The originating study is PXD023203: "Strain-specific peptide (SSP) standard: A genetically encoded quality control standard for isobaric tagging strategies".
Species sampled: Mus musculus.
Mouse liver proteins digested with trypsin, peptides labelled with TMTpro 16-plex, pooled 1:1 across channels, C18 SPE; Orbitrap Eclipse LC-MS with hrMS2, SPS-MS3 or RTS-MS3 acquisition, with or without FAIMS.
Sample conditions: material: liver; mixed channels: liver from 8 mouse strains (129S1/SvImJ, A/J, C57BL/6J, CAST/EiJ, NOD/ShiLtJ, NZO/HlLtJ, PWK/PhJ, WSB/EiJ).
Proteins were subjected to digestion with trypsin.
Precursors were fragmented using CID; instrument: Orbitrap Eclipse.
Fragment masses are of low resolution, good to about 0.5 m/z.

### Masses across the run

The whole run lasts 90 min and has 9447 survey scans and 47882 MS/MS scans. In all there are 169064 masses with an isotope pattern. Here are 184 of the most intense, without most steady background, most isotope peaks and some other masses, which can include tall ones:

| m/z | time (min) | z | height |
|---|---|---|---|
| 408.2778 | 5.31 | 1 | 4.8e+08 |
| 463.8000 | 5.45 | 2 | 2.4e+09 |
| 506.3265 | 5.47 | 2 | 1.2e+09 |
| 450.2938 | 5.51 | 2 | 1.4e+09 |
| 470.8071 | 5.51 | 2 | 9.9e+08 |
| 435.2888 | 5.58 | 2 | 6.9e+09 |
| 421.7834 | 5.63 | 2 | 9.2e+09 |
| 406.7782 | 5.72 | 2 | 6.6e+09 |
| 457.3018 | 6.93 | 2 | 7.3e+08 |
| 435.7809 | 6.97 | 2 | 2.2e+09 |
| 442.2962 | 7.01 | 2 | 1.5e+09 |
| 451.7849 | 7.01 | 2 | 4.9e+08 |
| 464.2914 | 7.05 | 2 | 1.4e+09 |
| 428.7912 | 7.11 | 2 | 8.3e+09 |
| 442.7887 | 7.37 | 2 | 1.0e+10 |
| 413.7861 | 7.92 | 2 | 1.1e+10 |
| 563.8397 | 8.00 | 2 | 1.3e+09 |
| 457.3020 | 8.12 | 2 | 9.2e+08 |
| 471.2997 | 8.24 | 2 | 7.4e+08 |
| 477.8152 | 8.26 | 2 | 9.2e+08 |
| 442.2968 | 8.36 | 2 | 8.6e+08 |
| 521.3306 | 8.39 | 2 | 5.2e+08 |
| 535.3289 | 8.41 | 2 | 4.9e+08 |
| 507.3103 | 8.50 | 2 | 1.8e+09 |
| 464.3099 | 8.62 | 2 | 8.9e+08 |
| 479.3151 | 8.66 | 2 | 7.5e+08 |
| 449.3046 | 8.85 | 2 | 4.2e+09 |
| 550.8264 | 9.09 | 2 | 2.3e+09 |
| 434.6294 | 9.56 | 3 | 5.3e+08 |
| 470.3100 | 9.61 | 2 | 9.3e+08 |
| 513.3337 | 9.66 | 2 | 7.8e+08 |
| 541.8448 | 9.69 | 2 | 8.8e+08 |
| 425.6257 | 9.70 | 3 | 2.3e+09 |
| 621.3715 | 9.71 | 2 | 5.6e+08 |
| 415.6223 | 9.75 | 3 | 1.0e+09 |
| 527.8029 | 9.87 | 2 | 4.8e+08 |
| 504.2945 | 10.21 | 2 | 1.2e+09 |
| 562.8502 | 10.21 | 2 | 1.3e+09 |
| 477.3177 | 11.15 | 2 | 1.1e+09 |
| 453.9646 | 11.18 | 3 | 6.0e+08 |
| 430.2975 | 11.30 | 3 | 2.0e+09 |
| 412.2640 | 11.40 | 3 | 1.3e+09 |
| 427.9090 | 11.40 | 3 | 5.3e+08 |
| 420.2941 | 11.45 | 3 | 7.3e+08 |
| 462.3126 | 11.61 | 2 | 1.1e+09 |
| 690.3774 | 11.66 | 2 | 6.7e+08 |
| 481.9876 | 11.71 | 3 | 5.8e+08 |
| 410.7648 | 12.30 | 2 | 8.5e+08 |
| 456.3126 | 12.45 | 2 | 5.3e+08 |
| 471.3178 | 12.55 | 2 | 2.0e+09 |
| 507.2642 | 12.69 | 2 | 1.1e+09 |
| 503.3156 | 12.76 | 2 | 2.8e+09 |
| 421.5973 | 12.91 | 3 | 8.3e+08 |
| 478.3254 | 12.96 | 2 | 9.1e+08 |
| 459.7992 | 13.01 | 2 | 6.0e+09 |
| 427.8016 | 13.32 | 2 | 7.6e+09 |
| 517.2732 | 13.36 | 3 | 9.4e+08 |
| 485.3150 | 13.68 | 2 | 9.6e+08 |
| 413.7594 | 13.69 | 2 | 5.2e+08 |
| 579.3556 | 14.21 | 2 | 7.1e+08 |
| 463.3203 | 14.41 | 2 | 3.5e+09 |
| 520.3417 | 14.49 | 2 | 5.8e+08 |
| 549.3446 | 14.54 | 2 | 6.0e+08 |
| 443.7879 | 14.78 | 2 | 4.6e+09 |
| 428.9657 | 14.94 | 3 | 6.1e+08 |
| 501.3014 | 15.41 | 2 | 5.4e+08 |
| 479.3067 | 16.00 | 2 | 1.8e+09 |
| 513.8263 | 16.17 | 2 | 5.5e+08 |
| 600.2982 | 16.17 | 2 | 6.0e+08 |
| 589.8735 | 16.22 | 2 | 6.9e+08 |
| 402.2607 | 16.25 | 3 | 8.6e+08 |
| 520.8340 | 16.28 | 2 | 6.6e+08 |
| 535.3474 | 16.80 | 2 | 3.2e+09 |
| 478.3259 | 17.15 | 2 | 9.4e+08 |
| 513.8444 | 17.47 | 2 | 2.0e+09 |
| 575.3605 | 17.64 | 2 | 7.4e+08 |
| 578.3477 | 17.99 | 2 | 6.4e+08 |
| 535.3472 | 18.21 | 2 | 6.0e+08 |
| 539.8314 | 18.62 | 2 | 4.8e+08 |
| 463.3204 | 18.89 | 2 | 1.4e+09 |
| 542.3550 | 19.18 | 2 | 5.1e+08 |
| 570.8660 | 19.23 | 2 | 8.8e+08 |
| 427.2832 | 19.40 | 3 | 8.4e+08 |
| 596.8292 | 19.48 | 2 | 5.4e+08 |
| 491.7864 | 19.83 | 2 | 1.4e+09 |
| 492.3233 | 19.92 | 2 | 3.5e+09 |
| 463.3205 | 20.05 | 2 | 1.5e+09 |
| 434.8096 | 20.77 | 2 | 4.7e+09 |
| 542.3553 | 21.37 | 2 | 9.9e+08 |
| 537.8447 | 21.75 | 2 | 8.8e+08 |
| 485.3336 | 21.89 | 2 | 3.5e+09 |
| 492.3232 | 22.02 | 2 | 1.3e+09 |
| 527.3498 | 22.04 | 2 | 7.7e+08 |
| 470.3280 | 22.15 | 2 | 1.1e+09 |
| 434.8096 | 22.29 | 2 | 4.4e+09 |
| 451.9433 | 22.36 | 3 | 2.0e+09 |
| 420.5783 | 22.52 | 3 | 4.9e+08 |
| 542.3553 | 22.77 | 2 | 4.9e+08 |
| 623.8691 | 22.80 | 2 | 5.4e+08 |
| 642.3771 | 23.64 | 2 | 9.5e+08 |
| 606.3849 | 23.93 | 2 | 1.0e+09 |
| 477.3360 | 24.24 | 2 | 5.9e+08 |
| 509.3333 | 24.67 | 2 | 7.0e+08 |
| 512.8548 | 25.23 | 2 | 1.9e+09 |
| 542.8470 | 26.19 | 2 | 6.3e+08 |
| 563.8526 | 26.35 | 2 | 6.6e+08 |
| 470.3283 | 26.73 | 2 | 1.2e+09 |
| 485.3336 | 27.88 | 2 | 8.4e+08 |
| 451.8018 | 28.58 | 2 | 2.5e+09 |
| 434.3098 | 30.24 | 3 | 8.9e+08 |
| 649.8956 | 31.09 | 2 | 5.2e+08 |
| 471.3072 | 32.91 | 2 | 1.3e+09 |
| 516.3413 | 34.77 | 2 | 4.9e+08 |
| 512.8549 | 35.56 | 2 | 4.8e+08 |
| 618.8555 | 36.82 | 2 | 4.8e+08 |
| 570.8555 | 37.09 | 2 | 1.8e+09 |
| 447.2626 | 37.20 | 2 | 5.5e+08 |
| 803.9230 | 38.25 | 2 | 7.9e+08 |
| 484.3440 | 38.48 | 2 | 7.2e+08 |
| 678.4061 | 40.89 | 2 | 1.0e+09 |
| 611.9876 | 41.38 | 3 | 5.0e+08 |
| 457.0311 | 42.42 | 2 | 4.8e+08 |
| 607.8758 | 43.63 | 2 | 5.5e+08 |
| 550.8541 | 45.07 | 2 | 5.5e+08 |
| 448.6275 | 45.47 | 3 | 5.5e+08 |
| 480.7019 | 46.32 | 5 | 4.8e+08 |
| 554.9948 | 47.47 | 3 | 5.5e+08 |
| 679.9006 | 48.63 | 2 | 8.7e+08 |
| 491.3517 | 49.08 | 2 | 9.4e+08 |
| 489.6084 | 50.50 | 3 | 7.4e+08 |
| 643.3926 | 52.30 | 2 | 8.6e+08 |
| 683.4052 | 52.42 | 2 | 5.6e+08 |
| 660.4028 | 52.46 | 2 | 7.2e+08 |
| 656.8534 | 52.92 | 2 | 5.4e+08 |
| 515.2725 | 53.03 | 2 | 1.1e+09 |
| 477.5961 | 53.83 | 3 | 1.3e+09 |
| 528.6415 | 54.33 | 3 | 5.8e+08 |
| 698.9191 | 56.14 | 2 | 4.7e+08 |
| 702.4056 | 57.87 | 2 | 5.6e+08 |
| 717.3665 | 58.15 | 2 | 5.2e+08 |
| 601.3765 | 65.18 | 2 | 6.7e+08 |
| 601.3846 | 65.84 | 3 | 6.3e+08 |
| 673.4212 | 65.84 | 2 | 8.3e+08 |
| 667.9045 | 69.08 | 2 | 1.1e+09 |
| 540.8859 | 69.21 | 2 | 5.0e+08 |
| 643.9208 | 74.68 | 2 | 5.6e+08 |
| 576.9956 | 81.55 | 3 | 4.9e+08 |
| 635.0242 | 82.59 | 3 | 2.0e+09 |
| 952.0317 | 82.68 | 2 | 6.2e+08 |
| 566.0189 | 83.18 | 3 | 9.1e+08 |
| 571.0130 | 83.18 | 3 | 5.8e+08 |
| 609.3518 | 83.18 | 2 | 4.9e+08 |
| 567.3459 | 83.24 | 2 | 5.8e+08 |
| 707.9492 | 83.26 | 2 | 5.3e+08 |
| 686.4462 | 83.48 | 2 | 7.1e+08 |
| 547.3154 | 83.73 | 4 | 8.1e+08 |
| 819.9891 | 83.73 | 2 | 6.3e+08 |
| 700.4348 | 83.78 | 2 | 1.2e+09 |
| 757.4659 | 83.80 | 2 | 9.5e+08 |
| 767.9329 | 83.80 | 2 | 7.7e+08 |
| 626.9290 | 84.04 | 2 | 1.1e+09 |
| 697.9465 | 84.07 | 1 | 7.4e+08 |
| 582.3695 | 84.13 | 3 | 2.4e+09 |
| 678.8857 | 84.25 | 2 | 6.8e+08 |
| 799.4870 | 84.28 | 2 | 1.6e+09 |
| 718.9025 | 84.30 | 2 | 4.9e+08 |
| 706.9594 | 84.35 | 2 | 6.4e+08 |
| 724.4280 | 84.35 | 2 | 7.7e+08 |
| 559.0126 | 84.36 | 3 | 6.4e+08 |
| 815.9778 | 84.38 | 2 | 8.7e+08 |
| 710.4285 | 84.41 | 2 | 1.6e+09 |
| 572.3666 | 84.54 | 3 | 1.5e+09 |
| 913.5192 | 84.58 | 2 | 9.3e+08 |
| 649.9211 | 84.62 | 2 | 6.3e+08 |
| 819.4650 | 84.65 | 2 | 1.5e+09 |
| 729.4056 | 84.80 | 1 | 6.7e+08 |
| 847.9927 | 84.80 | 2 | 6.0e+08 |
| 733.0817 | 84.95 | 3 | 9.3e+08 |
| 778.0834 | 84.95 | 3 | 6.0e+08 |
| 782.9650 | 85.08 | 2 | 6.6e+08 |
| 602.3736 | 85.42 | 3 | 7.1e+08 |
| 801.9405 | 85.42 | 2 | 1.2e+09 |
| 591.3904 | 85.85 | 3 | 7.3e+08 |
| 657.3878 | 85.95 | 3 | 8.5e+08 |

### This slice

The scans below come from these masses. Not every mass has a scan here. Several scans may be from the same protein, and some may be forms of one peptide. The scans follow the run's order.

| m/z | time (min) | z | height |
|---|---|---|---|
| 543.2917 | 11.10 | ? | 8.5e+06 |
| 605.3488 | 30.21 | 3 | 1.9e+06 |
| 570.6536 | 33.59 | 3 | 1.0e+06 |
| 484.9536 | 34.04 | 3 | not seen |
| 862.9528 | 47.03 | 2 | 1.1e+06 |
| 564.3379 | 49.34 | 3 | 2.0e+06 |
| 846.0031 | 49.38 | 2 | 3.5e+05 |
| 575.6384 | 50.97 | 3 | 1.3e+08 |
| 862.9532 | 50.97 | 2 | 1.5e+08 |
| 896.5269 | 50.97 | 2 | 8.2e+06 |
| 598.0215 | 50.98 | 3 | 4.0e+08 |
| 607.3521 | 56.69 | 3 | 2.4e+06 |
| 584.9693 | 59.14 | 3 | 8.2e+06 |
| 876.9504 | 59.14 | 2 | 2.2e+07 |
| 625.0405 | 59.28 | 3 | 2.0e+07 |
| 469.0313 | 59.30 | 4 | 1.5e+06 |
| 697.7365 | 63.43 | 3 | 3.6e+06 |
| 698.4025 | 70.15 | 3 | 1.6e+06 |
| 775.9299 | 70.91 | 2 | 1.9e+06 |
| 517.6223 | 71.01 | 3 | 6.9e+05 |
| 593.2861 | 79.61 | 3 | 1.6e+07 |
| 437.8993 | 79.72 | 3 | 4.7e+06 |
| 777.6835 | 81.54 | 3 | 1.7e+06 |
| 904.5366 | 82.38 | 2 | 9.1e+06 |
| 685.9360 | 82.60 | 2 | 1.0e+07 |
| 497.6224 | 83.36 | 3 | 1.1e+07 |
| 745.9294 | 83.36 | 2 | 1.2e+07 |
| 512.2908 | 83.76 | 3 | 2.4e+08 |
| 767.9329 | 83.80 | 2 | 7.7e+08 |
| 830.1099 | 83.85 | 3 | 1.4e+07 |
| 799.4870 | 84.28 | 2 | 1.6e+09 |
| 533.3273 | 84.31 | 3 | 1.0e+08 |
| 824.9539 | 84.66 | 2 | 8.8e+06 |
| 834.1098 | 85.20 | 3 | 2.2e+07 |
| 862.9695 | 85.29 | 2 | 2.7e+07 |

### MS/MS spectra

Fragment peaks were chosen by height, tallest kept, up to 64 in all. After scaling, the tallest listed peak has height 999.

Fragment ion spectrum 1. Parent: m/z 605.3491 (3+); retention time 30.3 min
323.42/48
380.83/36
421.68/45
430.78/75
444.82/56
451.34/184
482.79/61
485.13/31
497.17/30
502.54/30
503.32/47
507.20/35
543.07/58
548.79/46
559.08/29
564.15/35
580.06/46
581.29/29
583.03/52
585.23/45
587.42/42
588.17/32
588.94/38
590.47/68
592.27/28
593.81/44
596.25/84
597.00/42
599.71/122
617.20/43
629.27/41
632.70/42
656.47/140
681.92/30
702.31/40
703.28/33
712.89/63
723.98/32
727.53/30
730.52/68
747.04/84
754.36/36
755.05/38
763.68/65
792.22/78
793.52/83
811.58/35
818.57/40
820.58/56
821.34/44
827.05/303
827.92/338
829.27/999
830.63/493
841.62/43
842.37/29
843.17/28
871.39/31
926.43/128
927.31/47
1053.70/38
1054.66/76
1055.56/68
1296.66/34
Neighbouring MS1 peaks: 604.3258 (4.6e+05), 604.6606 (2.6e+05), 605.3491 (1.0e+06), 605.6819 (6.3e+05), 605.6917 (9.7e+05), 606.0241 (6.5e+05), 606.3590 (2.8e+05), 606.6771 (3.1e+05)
Matches: {"[TMTpro]-RGQNQPVLNITNR": "firm"}
Source protein: Carbamoyl-phosphate synthase [ammonia], mitochondrial (Cps1, Q8C196)
Matched peaks: 829.27 (y7+), 656.47 (b9++), 926.43 (y8+), 1054.66 (y9+), 730.52 (y6+), 712.89 (b10++), 820.58 (b12++), 503.32 (y4+), 927.31 (y8+ isotope), 617.20 (y5+), 1296.66 (y11+)

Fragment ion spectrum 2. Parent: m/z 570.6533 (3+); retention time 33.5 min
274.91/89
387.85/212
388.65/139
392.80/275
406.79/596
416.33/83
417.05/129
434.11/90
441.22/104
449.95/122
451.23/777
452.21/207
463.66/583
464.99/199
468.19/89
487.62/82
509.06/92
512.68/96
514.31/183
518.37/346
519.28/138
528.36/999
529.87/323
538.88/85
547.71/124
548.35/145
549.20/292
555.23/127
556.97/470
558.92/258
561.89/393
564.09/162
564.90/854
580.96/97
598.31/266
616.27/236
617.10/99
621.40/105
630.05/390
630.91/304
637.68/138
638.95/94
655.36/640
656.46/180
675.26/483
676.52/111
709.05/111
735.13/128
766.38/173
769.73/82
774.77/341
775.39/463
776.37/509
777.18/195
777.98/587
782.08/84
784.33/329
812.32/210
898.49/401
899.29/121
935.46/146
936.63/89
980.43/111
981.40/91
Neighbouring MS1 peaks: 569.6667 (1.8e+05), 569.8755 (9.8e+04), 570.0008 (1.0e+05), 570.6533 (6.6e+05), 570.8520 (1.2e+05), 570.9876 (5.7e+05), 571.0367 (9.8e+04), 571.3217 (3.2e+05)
Matches: {"[TMTpro]-EQLHNEGFK[TMTpro]": "firm"}
Source protein: Carbamoyl-phosphate synthase [ammonia], mitochondrial (Cps1, Q8C196)
Matched peaks: 528.36 (b6++), 564.90 (p-H2O+++), 451.23 (y1+), 655.36 (y3+), 406.79 (b4++), 463.66 (b5++), 675.26 (b3+), 556.97 (b7++), 898.49 (y5+), 630.05 (b8++ or y8-H2O++), 518.37 (y6++), 784.33 (y4+), 392.80 (y4++), 598.31 (y2+), 812.32 (b4+), 452.21 (y1+ isotope), 656.46 (y3+ isotope), 547.71 (b7-H2O++), 449.95 (y5++), 621.40 (b8-H2O++), 638.95 (y8++), 434.11 (b1+)

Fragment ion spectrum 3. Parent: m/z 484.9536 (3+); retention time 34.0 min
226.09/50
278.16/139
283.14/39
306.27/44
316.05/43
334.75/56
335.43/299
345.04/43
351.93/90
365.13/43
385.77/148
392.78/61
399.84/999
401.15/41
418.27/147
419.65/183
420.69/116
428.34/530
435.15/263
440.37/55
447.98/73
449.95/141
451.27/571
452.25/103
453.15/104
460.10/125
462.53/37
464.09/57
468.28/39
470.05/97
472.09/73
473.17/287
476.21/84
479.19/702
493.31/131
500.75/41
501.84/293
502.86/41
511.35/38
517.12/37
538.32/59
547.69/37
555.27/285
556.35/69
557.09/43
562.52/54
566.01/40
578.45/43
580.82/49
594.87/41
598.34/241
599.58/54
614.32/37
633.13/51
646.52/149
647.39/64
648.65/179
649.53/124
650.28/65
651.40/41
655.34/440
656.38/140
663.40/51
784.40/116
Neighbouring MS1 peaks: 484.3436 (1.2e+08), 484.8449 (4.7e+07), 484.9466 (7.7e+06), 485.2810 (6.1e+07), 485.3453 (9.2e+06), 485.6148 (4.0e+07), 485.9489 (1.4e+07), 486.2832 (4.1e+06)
Relative to scan 2, this peptide measures about 257.10 Da lighter. The peaks in common include scan 2's y1+, y2+, y3+, y4+, y4++ and y5++. Shifted by that mass, divided by the ion's charge: scan 2's b3+ to 418.27 (b1+ here), b4+ to 555.27 (b2+ here), b4++ to 278.16 (b2++ here), b5++ to 335.43 (b3++ here), b6++ to 399.84 (b4++ here).
Matches: {"[TMTpro]-LHNEGFK[TMTpro]": "firm"}
Source protein: Carbamoyl-phosphate synthase [ammonia], mitochondrial (Cps1, Q8C196)
Matched peaks: 399.84 (b4++), 479.19 (p-H2O+++), 451.27 (y1+), 428.34 (b5++), 655.34 (y3+), 335.43 (b3++), 501.84 (b6++), 555.27 (b2+), 598.34 (y2+), 418.27 (b1+), 449.95 (y5++), 656.38 (y3+ isotope), 278.16 (b2++), 784.40 (y4+), 452.25 (y1+ isotope), 556.35 (b2+ isotope), 392.78 (y4++)

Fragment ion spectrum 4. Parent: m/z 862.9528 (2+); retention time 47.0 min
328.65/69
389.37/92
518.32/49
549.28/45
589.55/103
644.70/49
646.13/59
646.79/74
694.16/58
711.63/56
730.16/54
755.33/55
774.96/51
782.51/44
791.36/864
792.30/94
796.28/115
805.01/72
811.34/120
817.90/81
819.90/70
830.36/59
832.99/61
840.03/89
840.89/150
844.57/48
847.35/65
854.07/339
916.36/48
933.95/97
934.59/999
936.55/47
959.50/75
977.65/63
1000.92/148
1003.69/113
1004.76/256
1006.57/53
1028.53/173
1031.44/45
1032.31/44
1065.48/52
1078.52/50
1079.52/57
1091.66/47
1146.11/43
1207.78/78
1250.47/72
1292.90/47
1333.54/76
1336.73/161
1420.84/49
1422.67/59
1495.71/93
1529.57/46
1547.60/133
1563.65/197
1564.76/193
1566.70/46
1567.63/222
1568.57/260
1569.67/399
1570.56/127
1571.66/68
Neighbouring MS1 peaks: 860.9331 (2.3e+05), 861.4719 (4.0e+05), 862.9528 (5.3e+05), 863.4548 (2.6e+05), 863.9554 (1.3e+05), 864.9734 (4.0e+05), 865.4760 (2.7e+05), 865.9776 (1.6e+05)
Matches: {"[TMTpro]-GLNSDSVTEETLR": "firm"}
Source protein: Carbamoyl-phosphate synthase [ammonia], mitochondrial (Cps1, Q8C196)
Matched peaks: 934.59 (y8+), 791.36 (b5+), 854.07 (p-H2O++), 1336.73 (b10+), 589.55 (b3+), 792.30 (b5+ isotope), 389.37 (y3+), 1207.78 (b9+), 959.50 (b7-H2O+), 977.65 (b7+), 1078.52 (b8+), 518.32 (y4+), 1420.84 (b11-NH3+)

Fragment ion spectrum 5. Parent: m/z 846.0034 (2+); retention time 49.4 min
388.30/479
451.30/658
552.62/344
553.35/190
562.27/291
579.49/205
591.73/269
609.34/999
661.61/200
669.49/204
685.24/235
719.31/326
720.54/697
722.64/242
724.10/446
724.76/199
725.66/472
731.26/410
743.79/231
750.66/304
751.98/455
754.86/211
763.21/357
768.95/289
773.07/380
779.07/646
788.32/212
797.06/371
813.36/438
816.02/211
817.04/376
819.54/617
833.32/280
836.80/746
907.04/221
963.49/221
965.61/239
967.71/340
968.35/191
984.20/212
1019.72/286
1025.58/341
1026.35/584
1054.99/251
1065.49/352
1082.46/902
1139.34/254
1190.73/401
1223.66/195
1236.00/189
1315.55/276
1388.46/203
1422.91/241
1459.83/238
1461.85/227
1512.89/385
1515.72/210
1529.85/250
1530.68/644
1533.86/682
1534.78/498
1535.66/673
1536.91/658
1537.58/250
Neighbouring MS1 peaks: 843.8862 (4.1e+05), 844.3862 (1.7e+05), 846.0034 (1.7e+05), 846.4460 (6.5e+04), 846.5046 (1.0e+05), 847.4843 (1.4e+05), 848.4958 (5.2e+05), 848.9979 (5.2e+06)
Matches: {"[TMTpro]-AHIVLEDGTK[TMTpro]": "firm"}
Source protein: Carbamoyl-phosphate synthase [ammonia], mitochondrial (Cps1, Q8C196)
Matched peaks: 609.34 (y3+), 1082.46 (b7+), 836.80 (p-H2O++), 451.30 (y1+), 725.66 (b4+), 1065.49 (y7+), 967.71 (b6+), 1315.55 (y9+)

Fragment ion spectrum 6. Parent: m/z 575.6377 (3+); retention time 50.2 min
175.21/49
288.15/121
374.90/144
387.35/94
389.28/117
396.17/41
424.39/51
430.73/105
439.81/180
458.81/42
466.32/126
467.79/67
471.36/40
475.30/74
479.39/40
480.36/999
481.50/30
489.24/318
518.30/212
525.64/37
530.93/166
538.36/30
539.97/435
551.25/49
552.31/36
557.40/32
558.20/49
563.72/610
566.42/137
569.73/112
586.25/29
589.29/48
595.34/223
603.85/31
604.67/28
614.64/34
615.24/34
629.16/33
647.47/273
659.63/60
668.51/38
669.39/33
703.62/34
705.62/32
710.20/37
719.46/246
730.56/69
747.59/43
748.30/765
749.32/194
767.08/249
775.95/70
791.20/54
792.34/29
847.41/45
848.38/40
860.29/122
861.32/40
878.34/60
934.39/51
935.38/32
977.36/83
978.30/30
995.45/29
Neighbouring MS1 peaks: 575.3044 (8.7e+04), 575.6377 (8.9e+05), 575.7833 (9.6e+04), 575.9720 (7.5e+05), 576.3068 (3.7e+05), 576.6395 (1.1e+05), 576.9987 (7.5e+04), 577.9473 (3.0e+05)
The same neutral mass as scan 4, in a different charge state, but 3 min later. Recurring here: that scan's b3+, b7+, y3+, y4+ and y8+.
Matches: {"[TMTpro]-GLNSDSVTEETLR": "firm"}
Source protein: Carbamoyl-phosphate synthase [ammonia], mitochondrial (Cps1, Q8C196)
Matched peaks: 480.36 (b7-H2O++), 748.30 (y6+), 539.97 (b8++), 489.24 (b7++), 647.47 (y5+), 767.08 (b12-H2O++), 719.46 (b11++), 595.34 (b9-H2O++), 518.30 (y4+), 749.32 (y6+ isotope), 439.81 (b6++), 530.93 (b8-H2O++), 374.90 (y6++), 288.15 (y2+), 389.28 (y3+), 569.73 (p-H2O+++), 430.73 (b6-H2O++), 977.36 (b7+), 475.30 (b2+), 775.95 (b12++), 467.79 (y8++), 878.34 (b6+), 934.39 (y8+), 424.39 (y7++), 175.21 (y1+), 589.29 (b3+), 847.41 (y7+), 935.38 (y8+ isotope), 978.30 (b7+ isotope)

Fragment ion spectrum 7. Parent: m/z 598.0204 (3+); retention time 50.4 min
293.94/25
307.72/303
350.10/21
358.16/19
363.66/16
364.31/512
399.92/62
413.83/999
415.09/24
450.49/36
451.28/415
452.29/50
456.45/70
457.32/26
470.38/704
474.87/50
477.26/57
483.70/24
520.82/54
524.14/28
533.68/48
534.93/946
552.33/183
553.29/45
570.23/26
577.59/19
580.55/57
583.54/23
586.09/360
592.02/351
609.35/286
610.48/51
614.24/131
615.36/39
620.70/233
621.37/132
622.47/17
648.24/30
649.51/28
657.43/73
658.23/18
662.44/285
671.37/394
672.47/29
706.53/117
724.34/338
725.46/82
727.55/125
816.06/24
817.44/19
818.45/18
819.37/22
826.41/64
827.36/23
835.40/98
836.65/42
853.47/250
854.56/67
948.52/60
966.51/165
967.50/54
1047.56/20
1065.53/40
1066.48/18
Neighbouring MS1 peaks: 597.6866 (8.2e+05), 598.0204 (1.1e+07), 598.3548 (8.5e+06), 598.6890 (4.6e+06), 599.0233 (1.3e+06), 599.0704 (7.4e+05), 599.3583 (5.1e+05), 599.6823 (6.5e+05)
Compared with scan 5, the neutral mass is about 101.05 Da heavier. Shared peaks include that scan's y1+, y3+ and y7+. Moved by the same mass: that scan's b4+ to 826.41 (b5+ here).
Matches: {"[TMTpro]-TAHIVLEDGTK[TMTpro]": "firm"}
Source protein: Carbamoyl-phosphate synthase [ammonia], mitochondrial (Cps1, Q8C196)
Matched peaks: 413.83 (b5++), 534.93 (b7++), 470.38 (b6++), 364.31 (b4++), 451.28 (y1+), 671.37 (b10++), 592.02 (p-H2O+++), 724.34 (y4+), 307.72 (b3++), 609.35 (y3+), 662.44 (b10-H2O++), 853.47 (y5+), 620.70 (b9++), 552.33 (y2+), 966.51 (y6+), 614.24 (b3+), 727.55 (b4+), 835.40 (y5-H2O+), 725.46 (y4+ isotope), 854.56 (y5+ isotope), 826.41 (b5+), 948.52 (y6-H2O+), 477.26 (b2+), 967.50 (y6+ isotope), 610.48 (y3+ isotope), 452.29 (y1+ isotope), 553.29 (y2+ isotope), 1065.53 (y7+), 615.36 (b3+ isotope), 483.70 (y6++), 827.36 (b5+ isotope), 1047.56 (y7-H2O+), 1066.48 (y7+ isotope)

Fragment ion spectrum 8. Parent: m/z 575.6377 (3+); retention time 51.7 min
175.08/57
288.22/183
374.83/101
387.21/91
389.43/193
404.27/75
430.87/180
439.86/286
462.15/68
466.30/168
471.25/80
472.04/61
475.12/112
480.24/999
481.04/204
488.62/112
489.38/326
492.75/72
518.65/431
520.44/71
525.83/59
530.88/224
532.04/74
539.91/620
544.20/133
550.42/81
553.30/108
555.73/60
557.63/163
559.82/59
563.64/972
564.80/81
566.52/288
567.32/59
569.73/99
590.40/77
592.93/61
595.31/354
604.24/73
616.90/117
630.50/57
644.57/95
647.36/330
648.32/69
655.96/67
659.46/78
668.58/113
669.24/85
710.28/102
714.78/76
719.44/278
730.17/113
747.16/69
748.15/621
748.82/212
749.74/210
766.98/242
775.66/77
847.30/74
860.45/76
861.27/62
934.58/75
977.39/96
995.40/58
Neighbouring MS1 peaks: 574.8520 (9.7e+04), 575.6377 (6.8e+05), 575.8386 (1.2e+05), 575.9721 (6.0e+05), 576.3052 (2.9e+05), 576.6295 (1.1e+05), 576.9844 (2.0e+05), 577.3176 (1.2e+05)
The same precursor as scan 6, but 2 min later. Recurring here: scan 6's b11++, y1+, y2+, y3+, y4+, y5+, y6++ and y8+.
Matches: {"[TMTpro]-GLNSDSVTEETLR": "firm"}
Source protein: Carbamoyl-phosphate synthase [ammonia], mitochondrial (Cps1, Q8C196)
Matched peaks: 539.91 (b8++), 518.65 (y4+), 595.31 (b9-H2O++), 647.36 (y5+), 489.38 (b7++), 439.86 (b6++), 719.44 (b11++), 766.98 (b12-H2O++), 530.88 (b8-H2O++), 389.43 (y3+), 288.22 (y2+), 430.87 (b6-H2O++), 616.90 (y11-H2O++), 374.83 (y6++), 569.73 (p-H2O+++), 669.24 (b10++), 659.46 (b4-NH3+), 860.45 (b6-H2O+), 934.58 (y8+), 648.32 (y5+ isotope), 175.08 (y1+)

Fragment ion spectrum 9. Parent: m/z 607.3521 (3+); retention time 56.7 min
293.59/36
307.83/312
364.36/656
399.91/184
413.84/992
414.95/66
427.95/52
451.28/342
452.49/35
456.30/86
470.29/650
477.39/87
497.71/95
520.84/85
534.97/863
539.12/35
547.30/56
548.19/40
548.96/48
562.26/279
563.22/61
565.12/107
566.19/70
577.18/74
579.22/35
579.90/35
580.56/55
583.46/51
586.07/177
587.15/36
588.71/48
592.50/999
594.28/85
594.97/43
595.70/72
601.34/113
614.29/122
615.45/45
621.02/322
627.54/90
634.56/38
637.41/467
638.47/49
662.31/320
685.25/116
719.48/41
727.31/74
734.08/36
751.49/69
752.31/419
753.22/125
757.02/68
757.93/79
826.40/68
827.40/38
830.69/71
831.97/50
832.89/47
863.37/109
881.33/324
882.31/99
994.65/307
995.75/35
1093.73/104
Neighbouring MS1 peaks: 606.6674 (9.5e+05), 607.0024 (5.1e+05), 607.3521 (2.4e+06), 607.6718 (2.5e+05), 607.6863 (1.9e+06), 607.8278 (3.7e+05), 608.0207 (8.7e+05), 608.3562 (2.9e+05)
Compared with scan 7, the neutral mass is about 28.00 Da heavier. Shared peaks include that scan's b4+, b4++, b5+, b5++, b6++, b7++, b9++ and y1+. Moved by the same mass, divided by the ion's charge: that scan's b10++ to 685.25, y3+ to 637.41, y4+ to 752.31, y5+ to 881.33, y6+ to 994.65.
Matches: {"[TMTpro]-TAHIVLEDGT[Formyl]K[TMTpro]": "good"}
Source protein: Carbamoyl-phosphate synthase [ammonia], mitochondrial (Cps1, Q8C196)
Matched peaks: 592.50 (b8++), 413.84 (b5++), 534.97 (b7++), 364.36 (b4++), 470.29 (b6++), 637.41 (y3+), 752.31 (y4+), 451.28 (y1+), 881.33 (y5+), 621.02 (b9++), 307.83 (b3++), 994.65 (y6+), 562.26 (y2-H2O+), 753.22 (y4+ isotope), 614.29 (b3+), 685.25 (b10++), 601.34 (p-H2O+++), 863.37 (y5-H2O+), 1093.73 (y7+), 882.31 (y5+ isotope), 497.71 (y6++), 477.39 (b2+), 727.31 (b4+), 826.40 (b5+), 563.22 (y2-H2O+ isotope), 547.30 (y7++), 638.47 (y3+ isotope), 615.45 (b3+ isotope), 827.40 (b5+ isotope), 995.75 (y6+ isotope)

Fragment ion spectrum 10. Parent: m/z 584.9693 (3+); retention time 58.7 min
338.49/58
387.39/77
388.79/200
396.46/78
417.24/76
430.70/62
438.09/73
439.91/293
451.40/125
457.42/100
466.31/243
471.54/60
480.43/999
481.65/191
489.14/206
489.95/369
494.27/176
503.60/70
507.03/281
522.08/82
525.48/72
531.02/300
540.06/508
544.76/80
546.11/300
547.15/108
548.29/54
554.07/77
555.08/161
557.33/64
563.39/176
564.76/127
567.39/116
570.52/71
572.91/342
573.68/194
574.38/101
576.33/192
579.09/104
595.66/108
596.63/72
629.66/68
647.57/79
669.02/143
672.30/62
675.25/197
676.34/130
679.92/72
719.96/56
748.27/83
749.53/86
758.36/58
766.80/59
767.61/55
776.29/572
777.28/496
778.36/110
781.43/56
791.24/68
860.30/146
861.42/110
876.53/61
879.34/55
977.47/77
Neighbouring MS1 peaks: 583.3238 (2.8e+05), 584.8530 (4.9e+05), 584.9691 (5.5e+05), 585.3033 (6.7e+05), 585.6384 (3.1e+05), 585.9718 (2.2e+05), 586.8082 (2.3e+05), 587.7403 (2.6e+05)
Relative to scan 6, this peptide measures about 27.99 Da heavier. Shared peaks include that scan's b6++, b7+, b7++ and b8++. Shifted by that mass, divided by the ion's charge: that scan's y3+ to 417.24, y4+ to 546.11, y5+ to 675.25, y6+ to 776.29, y6++ to 388.79.
Matches: {"[TMTpro]-GLNSDSVTEET[Formyl]LR": "good"}
Source protein: Carbamoyl-phosphate synthase [ammonia], mitochondrial (Cps1, Q8C196)
Matched peaks: 480.43 (b7-H2O++), 776.29 (y6+), 540.06 (b8++), 546.11 (y4+), 439.91 (b6++), 489.14 (b7++), 388.79 (y6++), 675.25 (y5+), 669.02 (b10++), 547.15 (y4+ isotope), 579.09 (p-H2O+++), 977.47 (b7+), 417.24 (y3+), 438.09 (y7++), 791.24 (b5+)

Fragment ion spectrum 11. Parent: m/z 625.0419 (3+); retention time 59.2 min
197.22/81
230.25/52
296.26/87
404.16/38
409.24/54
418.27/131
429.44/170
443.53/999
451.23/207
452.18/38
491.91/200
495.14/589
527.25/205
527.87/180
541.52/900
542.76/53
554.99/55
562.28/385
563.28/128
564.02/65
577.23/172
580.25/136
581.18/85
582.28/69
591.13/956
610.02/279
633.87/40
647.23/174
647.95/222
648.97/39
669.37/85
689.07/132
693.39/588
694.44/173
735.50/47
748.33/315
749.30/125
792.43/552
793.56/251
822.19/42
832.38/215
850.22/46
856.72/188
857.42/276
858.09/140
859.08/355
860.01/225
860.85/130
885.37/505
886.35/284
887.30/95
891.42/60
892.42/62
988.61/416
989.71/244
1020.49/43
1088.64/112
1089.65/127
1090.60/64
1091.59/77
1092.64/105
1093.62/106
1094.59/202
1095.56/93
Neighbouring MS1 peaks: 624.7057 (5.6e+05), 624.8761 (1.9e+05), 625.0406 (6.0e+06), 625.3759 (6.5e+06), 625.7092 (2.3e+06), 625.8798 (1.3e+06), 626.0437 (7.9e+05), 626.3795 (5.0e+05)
Matches: {"[TMTpro]-VSQEHPVVLT[Formyl]K[TMTpro]": "good"}
Source protein: Carbamoyl-phosphate synthase [ammonia], mitochondrial (Cps1, Q8C196)
Matched peaks: 443.53 (b5++), 591.13 (b8++), 541.52 (b7++), 495.14 (y6++), 693.39 (y3+), 792.43 (y4+), 885.37 (b5+), 988.61 (y6+), 562.28 (y2-H2O+), 748.33 (b4+), 886.35 (b5+ isotope), 793.56 (y4+ isotope), 989.71 (y6+ isotope), 451.23 (y1+), 491.91 (b6++), 647.23 (b9++), 694.44 (y3+ isotope), 580.25 (y2+), 749.30 (b4+ isotope), 891.42 (y5+), 735.50 (y10++), 404.16 (b1+), 452.18 (y1+ isotope)

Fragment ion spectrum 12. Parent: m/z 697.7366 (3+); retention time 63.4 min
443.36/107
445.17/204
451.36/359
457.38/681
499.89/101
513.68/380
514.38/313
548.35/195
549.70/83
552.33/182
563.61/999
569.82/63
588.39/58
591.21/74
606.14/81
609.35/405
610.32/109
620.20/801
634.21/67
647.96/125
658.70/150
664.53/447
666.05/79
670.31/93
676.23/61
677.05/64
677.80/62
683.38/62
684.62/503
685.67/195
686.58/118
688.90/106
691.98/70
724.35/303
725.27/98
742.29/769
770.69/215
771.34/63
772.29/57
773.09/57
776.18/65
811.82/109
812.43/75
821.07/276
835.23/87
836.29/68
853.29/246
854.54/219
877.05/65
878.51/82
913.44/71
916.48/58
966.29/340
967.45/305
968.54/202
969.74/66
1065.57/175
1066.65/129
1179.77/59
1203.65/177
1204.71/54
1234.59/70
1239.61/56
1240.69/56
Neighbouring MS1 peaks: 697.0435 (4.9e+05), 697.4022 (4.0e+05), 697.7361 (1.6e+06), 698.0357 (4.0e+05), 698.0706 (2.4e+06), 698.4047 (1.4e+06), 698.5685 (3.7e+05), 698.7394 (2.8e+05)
Relative to scan 7, the neutral mass is about 299.15 Da heavier. The peaks in common include scan 7's y1+, y2+, y3+, y4+, y5+ and y7+. Shifted by that mass, divided by the ion's charge: scan 7's b3+ to 913.44 (b5+ here), b3++ to 457.38 (b5++ here), b4++ to 513.68 (b6++ here), b5++ to 563.61 (b7++ here), b6++ to 620.20 (b8++ here).
Matches: {"[TMTpro]-AK[Succinyl]TAHIVLEDGTK[TMTpro]": "fair"}
Source protein: Carbamoyl-phosphate synthase [ammonia], mitochondrial (Cps1, Q8C196), if the peptide is right
Matched peaks: 563.61 (b7++), 620.20 (b8++), 742.29 (b10++), 457.38 (b5++), 684.62 (b9++), 609.35 (y3+), 513.68 (b6++), 451.36 (y1+), 724.35 (y4+), 821.07 (b12++), 853.29 (y5+), 770.69 (b11++), 552.33 (y2+), 1065.57 (y7+), 658.70 (y9++), 1066.65 (y7+ isotope), 610.32 (y3+ isotope), 725.27 (y4+ isotope), 913.44 (b5+)

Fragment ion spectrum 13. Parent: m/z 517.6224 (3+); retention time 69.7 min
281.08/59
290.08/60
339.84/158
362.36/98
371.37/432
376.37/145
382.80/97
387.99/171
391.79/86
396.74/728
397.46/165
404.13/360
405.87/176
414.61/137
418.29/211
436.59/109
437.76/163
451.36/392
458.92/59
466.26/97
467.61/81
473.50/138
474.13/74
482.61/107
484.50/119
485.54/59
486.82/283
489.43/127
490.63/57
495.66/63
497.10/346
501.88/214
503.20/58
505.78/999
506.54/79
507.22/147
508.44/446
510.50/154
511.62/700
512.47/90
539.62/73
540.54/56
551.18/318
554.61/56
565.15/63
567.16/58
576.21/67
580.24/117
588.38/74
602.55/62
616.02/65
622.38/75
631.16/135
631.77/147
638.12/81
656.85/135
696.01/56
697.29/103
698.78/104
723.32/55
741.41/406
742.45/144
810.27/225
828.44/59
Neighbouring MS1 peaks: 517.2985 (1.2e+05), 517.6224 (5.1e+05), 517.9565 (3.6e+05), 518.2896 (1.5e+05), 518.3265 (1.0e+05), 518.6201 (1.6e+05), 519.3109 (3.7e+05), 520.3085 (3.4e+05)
Matches: {"[TMTpro]-IM[Oxidation]GTSPLQIDR": "good"}
Source protein: Carbamoyl-phosphate synthase [ammonia], mitochondrial (Cps1, Q8C196)
Matched peaks: 396.74 (b5-H2O++), 511.62 (p-H2O+++), 371.37 (y6++), 741.41 (y6+), 501.88 (b7-H2O++), 418.29 (b1+), 405.87 (b5++ or y7-H2O++), 742.45 (y6+ isotope), 414.61 (y7++), 362.36 (y6-H2O++ or b4++), 622.38 (b3+), 290.08 (y2+), 828.44 (y7+), 723.32 (b4+)

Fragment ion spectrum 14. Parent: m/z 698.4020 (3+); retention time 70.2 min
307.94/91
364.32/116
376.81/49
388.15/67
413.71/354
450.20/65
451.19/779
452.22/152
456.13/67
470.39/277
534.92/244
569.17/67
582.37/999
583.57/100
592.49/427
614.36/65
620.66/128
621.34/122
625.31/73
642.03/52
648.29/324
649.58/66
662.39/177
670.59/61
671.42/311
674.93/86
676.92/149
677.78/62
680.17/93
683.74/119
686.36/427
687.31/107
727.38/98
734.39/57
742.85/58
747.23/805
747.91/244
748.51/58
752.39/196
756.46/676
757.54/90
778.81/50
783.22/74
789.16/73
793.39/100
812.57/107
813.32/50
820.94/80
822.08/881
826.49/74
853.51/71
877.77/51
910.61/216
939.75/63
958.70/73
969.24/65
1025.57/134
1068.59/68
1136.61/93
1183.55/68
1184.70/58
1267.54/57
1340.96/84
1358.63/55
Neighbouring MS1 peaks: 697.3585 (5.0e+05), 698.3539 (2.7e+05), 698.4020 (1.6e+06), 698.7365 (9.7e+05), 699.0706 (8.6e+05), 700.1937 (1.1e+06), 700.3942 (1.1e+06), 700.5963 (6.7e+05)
Relative to scan 7, the neutral mass is about 301.14 Da heavier. Recurring here: that scan's b4++, b5+, b5++, b6++, b7++, b9++, b10++ and y1+. Moved by the same mass: scan 7's y2+ to 853.51 (y4+ here), y3+ to 910.61 (y5+ here), y4+ to 1025.57 (y6+ here), y6+ to 1267.54 (y8+ here).
Matches: {"[TMTpro]-TAHIVLEDGTK[Acetyl]MK[TMTpro]": "good"}
Source protein: Carbamoyl-phosphate synthase [ammonia], mitochondrial (Cps1, Q8C196)
Matched peaks: 582.37 (y2+), 822.08 (b12++), 451.19 (y1+), 756.46 (b11++), 592.49 (b8++), 413.71 (b5++), 671.42 (b10++), 470.39 (b6++), 534.92 (b7++), 747.91 (b11-NH3++ or b11-H2O++), 910.61 (y5+), 752.39 (y3+), 662.39 (b10-H2O++), 452.22 (y1+ isotope), 1025.57 (y6+), 620.66 (b9++), 683.74 (y9++), 364.32 (b4++), 583.57 (y2+ isotope), 727.38 (b4+), 1136.61 (y7-H2O+), 307.94 (b3++), 674.93 (y9-H2O++), 826.49 (b5+), 625.31 (y8-H2O++), 853.51 (y4+), 1183.55 (b8+), 1068.59 (b7+), 614.36 (b3+), 939.75 (b6+), 1184.70 (b8+ isotope), 734.39 (y3-H2O+), 1267.54 (y8+), 376.81 (y3++)

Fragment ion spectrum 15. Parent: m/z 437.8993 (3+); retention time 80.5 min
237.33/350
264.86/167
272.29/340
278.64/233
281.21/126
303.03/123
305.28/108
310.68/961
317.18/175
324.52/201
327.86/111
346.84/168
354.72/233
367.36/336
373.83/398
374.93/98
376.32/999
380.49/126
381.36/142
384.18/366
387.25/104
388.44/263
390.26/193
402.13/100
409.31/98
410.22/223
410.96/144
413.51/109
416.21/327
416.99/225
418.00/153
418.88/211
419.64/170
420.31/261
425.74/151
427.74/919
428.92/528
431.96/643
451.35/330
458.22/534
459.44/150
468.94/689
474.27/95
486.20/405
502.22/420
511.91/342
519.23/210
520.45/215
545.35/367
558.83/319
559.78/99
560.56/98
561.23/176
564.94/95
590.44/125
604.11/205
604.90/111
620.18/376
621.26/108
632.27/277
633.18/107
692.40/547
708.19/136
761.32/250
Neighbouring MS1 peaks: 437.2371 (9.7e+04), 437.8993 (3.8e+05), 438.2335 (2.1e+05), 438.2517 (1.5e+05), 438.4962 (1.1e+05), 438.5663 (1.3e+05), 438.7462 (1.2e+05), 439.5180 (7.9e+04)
Matches: {"[TMTpro]-APM[Oxidation]FSWPR": "firm"}
Source protein: Carbamoyl-phosphate synthase [ammonia], mitochondrial (Cps1, Q8C196)
Matched peaks: 376.32 (b1+), 427.74 (b5++), 468.94 (y7++), 431.96 (p-H2O+++), 692.40 (y5+), 458.22 (y3+), 545.35 (y4+), 384.18 (b4++), 511.91 (b6-H2O++), 272.29 (y2+), 420.31 (y6++), 346.84 (y5++)

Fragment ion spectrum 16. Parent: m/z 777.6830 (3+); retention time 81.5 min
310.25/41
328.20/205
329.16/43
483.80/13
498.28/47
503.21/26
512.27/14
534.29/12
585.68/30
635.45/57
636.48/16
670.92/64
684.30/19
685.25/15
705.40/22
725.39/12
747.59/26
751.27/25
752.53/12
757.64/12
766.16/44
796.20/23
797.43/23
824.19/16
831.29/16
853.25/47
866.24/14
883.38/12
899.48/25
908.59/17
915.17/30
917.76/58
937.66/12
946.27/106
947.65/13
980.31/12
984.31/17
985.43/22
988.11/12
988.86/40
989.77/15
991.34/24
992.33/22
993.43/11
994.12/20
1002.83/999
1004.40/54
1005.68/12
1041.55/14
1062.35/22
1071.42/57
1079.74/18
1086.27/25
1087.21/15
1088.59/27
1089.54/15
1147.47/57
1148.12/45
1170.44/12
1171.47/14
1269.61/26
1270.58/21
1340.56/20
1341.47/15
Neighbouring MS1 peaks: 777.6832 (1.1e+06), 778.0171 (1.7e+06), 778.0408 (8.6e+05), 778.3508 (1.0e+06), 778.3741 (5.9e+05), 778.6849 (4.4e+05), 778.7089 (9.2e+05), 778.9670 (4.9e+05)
Matches: {"[TMTpro]-C[Carbamidomethyl]EMASTGEVAC[Carbamidomethyl]FGEGIHTA": "firm"}
Source protein: Carbamoyl-phosphate synthase [ammonia], mitochondrial (Cps1, Q8C196)
Matched peaks: 1002.83 (b16++), 328.20 (y3+), 946.27 (b15++), 670.92 (b10++), 635.45 (b9++), 498.28 (y5+), 310.25 (y3-H2O+), 1269.61 (b9+), 991.34 (y9+), 796.20 (b4+), 1270.58 (b9+ isotope)

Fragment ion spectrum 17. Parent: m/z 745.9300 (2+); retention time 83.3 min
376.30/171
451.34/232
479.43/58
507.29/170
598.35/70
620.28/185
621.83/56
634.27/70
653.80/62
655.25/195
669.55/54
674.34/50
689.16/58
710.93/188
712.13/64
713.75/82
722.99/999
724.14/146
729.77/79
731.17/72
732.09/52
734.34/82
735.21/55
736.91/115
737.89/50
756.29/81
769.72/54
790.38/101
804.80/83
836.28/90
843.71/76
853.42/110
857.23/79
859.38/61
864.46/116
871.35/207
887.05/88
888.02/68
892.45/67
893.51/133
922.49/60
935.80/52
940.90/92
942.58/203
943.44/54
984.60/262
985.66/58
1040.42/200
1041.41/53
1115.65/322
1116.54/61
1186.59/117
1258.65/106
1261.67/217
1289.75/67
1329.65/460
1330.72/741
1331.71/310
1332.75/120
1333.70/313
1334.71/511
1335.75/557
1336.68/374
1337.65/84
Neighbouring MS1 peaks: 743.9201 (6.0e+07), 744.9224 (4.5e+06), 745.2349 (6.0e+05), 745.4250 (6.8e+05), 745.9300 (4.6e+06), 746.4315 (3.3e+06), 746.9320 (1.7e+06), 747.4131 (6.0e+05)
Matches: {"[TMTpro]-AMLS[Formyl]TGFK[TMTpro]": "good"}
Source protein: Carbamoyl-phosphate synthase [ammonia], mitochondrial (Cps1, Q8C196) (or a close relative)
Matched peaks: 1115.65 (y7+), 984.60 (y6+), 451.34 (y1+), 871.35 (y5+), 1040.42 (b7+), 620.28 (b3+), 376.30 (b1+), 507.29 (b2+), 893.51 (b6+), 736.91 (p-H2O++), 853.42 (y5-H2O+), 598.35 (y2+), 1116.54 (y7+ isotope), 985.66 (y6+ isotope), 479.43 (a2+), 1041.41 (b7+ isotope)

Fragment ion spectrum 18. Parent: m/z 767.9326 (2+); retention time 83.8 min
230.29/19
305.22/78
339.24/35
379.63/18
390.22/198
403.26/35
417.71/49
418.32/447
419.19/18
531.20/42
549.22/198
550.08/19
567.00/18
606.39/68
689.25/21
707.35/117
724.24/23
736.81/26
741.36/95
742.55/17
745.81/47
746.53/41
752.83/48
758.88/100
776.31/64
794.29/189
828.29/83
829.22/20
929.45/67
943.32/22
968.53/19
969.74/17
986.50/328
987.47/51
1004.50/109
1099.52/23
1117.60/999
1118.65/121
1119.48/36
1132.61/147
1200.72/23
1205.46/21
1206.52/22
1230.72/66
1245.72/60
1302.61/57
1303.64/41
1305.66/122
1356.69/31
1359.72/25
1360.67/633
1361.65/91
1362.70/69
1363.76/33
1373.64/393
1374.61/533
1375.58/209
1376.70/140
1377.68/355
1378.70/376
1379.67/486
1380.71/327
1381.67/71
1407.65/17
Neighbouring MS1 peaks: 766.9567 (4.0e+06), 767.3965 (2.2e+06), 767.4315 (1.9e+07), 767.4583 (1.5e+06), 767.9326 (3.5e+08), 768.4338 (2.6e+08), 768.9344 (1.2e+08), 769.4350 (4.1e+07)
Compared with scan 13, this peptide measures about 15.99 Da lighter. The peaks in common include scan 13's b1+, y6+ and y7+. Shifted by that mass: that scan's b3+ to 606.39, b4+ to 707.35.
Matches: {"[TMTpro]-IMGTSPLQIDR": "firm"}
Source protein: Carbamoyl-phosphate synthase [ammonia], mitochondrial (Cps1, Q8C196)
Matched peaks: 1117.60 (y10+), 1360.67 (b10+), 418.32 (b1+), 986.50 (y9+), 390.22 (a1+), 549.22 (b2+), 794.29 (b5+), 1132.61 (b8+), 1118.65 (y10+ isotope), 707.35 (b4+), 1004.50 (b7+), 758.88 (p-H2O++), 741.36 (y6+), 1361.65 (b10+ isotope), 828.29 (y7+), 606.39 (b3+), 929.45 (y8+), 776.31 (b5-H2O+), 1245.72 (b9+), 987.47 (y9+ isotope), 403.26 (y3+), 1099.52 (y10-H2O+), 689.25 (b4-H2O+), 829.22 (y7+ isotope), 550.08 (b2+ isotope), 968.53 (y9-H2O+), 419.19 (b1+ isotope), 742.55 (y6+ isotope)

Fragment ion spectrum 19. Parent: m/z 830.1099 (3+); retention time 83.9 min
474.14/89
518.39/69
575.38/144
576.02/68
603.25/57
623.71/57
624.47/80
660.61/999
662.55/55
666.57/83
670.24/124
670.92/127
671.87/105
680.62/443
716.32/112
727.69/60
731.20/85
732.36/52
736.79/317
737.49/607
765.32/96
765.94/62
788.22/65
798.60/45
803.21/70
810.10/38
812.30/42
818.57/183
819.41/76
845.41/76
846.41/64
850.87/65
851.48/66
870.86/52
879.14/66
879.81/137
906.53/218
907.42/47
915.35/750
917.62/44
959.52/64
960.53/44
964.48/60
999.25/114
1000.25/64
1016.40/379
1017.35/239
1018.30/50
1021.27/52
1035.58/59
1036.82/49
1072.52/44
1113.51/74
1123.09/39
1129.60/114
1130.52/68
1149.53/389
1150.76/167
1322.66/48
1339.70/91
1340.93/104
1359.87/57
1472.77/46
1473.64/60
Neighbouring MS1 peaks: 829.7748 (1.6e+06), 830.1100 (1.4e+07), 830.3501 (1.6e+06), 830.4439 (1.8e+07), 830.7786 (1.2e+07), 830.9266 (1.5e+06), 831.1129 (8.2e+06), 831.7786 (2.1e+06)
Matches: {"[TMTpro]-GQILTM[Oxidation]ANPIIGNGGAPDTTAR": "firm"}
Source protein: Carbamoyl-phosphate synthase [ammonia], mitochondrial (Cps1, Q8C196)
Matched peaks: 660.61 (y6+), 915.35 (b16++), 680.62 (b10++), 1149.53 (b8+), 1016.40 (y11+), 736.79 (b11++), 1017.35 (y11+ isotope), 575.38 (a3+ or b8++), 879.81 (b15++), 670.24 (y14++), 1129.60 (y12+), 716.32 (b4+), 765.32 (b12++), 1339.70 (y14+), 731.20 (y7+), 845.41 (y9+), 1130.52 (y12+ isotope), 850.87 (b14++), 788.22 (y8+), 959.52 (y10+), 964.48 (b6+), 1035.58 (b7+), 603.25 (b3+), 1359.87 (b10+), 732.36 (y7+ isotope), 1472.77 (b11+), 960.53 (y10+ isotope)

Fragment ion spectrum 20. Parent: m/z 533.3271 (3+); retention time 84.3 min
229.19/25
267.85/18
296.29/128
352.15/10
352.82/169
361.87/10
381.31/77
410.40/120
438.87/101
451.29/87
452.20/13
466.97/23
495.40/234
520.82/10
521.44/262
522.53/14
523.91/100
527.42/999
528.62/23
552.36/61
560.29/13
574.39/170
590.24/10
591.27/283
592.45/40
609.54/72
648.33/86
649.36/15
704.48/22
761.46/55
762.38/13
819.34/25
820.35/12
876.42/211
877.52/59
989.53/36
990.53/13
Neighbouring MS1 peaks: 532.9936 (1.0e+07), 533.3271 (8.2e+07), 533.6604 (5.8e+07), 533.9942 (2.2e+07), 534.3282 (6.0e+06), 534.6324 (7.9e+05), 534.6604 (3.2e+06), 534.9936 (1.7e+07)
Matches: {"[TMTpro]-ETLIDLGTK[TMTpro]": "firm"}
Source protein: Carbamoyl-phosphate synthase [ammonia], mitochondrial (Cps1, Q8C196)
Matched peaks: 527.42 (p-H2O+++), 591.27 (y3-H2O+), 495.40 (b6++), 876.42 (b5+), 352.82 (y4-H2O++), 410.40 (y5-H2O++), 438.87 (b5++), 523.91 (b7++), 451.29 (y1+), 648.33 (b3+), 381.31 (b4++), 609.54 (y3+), 552.36 (y2+), 877.52 (b5+ isotope), 761.46 (b4+), 592.45 (y3-H2O+ isotope), 989.53 (b6+), 466.97 (y6-H2O++), 704.48 (y4-H2O+), 649.36 (b3+ isotope), 452.20 (y1+ isotope), 762.38 (b4+ isotope), 990.53 (b6+ isotope)

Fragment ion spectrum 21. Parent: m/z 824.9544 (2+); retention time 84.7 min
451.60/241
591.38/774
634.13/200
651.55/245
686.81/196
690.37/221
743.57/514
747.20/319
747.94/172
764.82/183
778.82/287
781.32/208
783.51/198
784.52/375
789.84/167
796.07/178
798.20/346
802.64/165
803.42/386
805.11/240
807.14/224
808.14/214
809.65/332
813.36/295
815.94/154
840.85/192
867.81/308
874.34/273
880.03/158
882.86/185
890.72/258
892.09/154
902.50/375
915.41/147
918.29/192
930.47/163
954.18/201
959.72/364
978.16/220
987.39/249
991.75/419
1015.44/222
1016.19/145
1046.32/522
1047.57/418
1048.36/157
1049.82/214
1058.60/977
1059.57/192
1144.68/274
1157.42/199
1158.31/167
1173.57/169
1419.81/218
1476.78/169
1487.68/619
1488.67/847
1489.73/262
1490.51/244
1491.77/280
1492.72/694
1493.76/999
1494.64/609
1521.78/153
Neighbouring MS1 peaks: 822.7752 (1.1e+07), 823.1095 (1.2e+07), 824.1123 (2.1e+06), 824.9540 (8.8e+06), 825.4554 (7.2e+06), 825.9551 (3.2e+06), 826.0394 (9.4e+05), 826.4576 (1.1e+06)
Matches: {"[TMTpro]-GNDVLVIECNLR": "firm"}
Source protein: Carbamoyl-phosphate synthase [ammonia], mitochondrial (Cps1, Q8C196)
Matched peaks: 1058.60 (y9+), 591.38 (b3+), 803.42 (b5+), 902.50 (b6+), 959.72 (y8+), 747.20 (y6+), 1144.68 (b8+), 690.37 (b4+), 1059.57 (y9+ isotope), 1173.57 (y10+), 815.94 (p-H2O++)

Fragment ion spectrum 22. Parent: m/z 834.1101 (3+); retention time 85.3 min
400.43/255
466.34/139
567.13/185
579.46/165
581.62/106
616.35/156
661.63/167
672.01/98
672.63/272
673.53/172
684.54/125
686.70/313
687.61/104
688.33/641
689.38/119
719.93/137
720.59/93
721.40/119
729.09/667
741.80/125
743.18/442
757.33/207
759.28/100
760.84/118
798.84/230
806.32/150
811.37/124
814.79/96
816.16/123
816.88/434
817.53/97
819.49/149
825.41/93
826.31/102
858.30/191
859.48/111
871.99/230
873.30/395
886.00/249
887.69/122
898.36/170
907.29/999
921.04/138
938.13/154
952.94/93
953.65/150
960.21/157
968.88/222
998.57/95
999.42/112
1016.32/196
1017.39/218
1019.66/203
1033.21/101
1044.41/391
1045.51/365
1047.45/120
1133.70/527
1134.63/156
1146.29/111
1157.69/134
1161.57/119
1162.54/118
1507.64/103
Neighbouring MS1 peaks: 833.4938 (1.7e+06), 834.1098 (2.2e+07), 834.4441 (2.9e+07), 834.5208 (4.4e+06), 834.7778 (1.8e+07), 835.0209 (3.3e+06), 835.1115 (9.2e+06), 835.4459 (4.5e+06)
Matches: {"[TMTpro]-GQILTMANPIIGNGGAPDT[Formyl]TAR": "speculative", "[TMTpro]-GQILTMANPIIGNGGAPDTT[Formyl]AR": "speculative"}
Source protein: Carbamoyl-phosphate synthase [ammonia], mitochondrial (Cps1, Q8C196), if the peptide is right
Matched peaks for the first candidate: 907.29 (b16++), 729.09 (b11++), 688.33 (y6+), 1133.70 (b8+), 873.30 (y9+), 1044.41 (y11+), 757.33 (b12++), 1019.66 (b7+), 579.46 (y12++), 1134.63 (b8+ isotope), 719.93 (b11-H2O++), 1157.69 (y12+), 684.54 (y14++), 741.80 (y15++), 689.38 (y6+ isotope), 759.28 (y7+), 817.53 (b5+), 814.79 (b13++)

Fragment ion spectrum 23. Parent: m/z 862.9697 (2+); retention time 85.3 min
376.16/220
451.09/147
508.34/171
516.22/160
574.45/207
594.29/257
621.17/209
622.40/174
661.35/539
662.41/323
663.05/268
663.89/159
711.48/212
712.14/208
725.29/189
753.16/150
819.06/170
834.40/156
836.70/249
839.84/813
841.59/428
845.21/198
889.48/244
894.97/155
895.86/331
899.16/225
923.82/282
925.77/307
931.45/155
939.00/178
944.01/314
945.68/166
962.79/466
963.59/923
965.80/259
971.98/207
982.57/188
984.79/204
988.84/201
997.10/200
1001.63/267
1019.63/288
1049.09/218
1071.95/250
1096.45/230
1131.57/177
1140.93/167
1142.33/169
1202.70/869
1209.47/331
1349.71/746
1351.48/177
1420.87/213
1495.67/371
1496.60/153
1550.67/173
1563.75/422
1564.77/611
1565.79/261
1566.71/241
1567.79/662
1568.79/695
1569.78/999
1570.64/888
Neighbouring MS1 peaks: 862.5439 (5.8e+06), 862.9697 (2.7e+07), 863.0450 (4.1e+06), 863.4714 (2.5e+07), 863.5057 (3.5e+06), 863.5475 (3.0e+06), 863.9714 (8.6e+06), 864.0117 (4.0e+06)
Matches: {"[TMTpro]-AFAMT[Formyl]NQILVER": "speculative"}
Source protein: Carbamoyl-phosphate synthase [ammonia], mitochondrial (Cps1, Q8C196), if the peptide is right
Matched peaks: 1202.70 (y10+), 1349.71 (y11+), 1209.47 (b8+), 594.29 (b3+), 1096.45 (b7+), 376.16 (b1+), 725.29 (b4+), 982.57 (y8-H2O+), 1131.57 (y9+), 1550.67 (b11+), 516.22 (y4+)

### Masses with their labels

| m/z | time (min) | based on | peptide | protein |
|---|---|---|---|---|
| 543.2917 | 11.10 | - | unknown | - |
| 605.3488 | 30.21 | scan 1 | [TMTpro]-RGQNQPVLNITNR | Cps1 |
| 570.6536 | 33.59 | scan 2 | [TMTpro]-EQLHNEGFK[TMTpro] | Cps1 |
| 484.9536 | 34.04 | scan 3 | [TMTpro]-LHNEGFK[TMTpro] | Cps1 |
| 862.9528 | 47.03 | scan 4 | [TMTpro]-GLNSDSVTEETLR | Cps1 |
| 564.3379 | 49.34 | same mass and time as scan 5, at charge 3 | [TMTpro]-AHIVLEDGTK[TMTpro] | Cps1 |
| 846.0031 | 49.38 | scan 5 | [TMTpro]-AHIVLEDGTK[TMTpro] | Cps1 |
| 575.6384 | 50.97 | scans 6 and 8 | [TMTpro]-GLNSDSVTEETLR | Cps1 |
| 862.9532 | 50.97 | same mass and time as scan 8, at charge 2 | [TMTpro]-GLNSDSVTEETLR | Cps1 |
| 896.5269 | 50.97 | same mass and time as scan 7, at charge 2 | [TMTpro]-TAHIVLEDGTK[TMTpro] | Cps1 |
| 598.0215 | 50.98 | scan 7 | [TMTpro]-TAHIVLEDGTK[TMTpro] | Cps1 |
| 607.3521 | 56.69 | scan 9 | [TMTpro]-TAHIVLEDGT[Formyl]K[TMTpro] | Cps1 |
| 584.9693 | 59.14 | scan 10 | [TMTpro]-GLNSDSVTEET[Formyl]LR | Cps1 |
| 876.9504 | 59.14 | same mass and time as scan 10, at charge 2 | [TMTpro]-GLNSDSVTEET[Formyl]LR | Cps1 |
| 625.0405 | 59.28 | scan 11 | [TMTpro]-VSQEHPVVLT[Formyl]K[TMTpro] | Cps1 |
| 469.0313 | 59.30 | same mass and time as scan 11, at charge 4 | [TMTpro]-VSQEHPVVLT[Formyl]K[TMTpro] | Cps1 |
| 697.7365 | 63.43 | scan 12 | [TMTpro]-AK[Succinyl]TAHIVLEDGTK[TMTpro] (uncertain) | Cps1, if the peptide is right |
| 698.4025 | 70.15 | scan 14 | [TMTpro]-TAHIVLEDGTK[Acetyl]MK[TMTpro] | Cps1 |
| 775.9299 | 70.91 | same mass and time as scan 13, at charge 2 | [TMTpro]-IM[Oxidation]GTSPLQIDR | Cps1 |
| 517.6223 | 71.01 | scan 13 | [TMTpro]-IM[Oxidation]GTSPLQIDR | Cps1 |
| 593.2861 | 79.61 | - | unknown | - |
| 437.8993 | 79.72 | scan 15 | [TMTpro]-APM[Oxidation]FSWPR | Cps1 |
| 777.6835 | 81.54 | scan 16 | [TMTpro]-C[Carbamidomethyl]EMASTGEVAC[Carbamidomethyl]FGEGIHTA | Cps1 |
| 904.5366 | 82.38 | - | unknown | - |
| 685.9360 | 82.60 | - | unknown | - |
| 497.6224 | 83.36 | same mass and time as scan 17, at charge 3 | [TMTpro]-AMLS[Formyl]TGFK[TMTpro] | Cps1 (or a close relative) |
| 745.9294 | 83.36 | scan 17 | [TMTpro]-AMLS[Formyl]TGFK[TMTpro] | Cps1 (or a close relative) |
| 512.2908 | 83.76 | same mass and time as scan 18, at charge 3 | [TMTpro]-IMGTSPLQIDR | Cps1 |
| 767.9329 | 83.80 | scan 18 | [TMTpro]-IMGTSPLQIDR | Cps1 |
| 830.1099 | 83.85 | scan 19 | [TMTpro]-GQILTM[Oxidation]ANPIIGNGGAPDTTAR | Cps1 |
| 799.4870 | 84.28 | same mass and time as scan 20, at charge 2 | [TMTpro]-ETLIDLGTK[TMTpro] | Cps1 |
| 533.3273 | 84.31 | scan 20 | [TMTpro]-ETLIDLGTK[TMTpro] | Cps1 |
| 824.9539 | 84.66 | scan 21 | [TMTpro]-GNDVLVIECNLR | Cps1 |
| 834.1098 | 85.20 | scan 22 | [TMTpro]-GQILTMANPIIGNGGAPDT[Formyl]TAR (only a guess) | Cps1, if the peptide is right |
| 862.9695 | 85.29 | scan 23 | [TMTpro]-AFAMT[Formyl]NQILVER (only a guess) | Cps1, if the peptide is right |

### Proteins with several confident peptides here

- Scans 1, 2, 3, 4, 5, 6, 7, 8, 9, 10, 11, 13, 14, 15, 16, 17, 18, 19, 20 and 21: 15 peptides of Carbamoyl-phosphate synthase [ammonia], mitochondrial (Cps1, Q8C196). These scans cover residues 45-57, 91-112, 316-328, 604-612, 893-905, 1075-1085, 1158-1168, 1248-1259, 1310-1317, 1327-1345, 1349-1356 and 1379-1387 of its 1500 residues. 1 of the peptides could also come from a close relative. Scans 12, 22 and 23 may belong here too.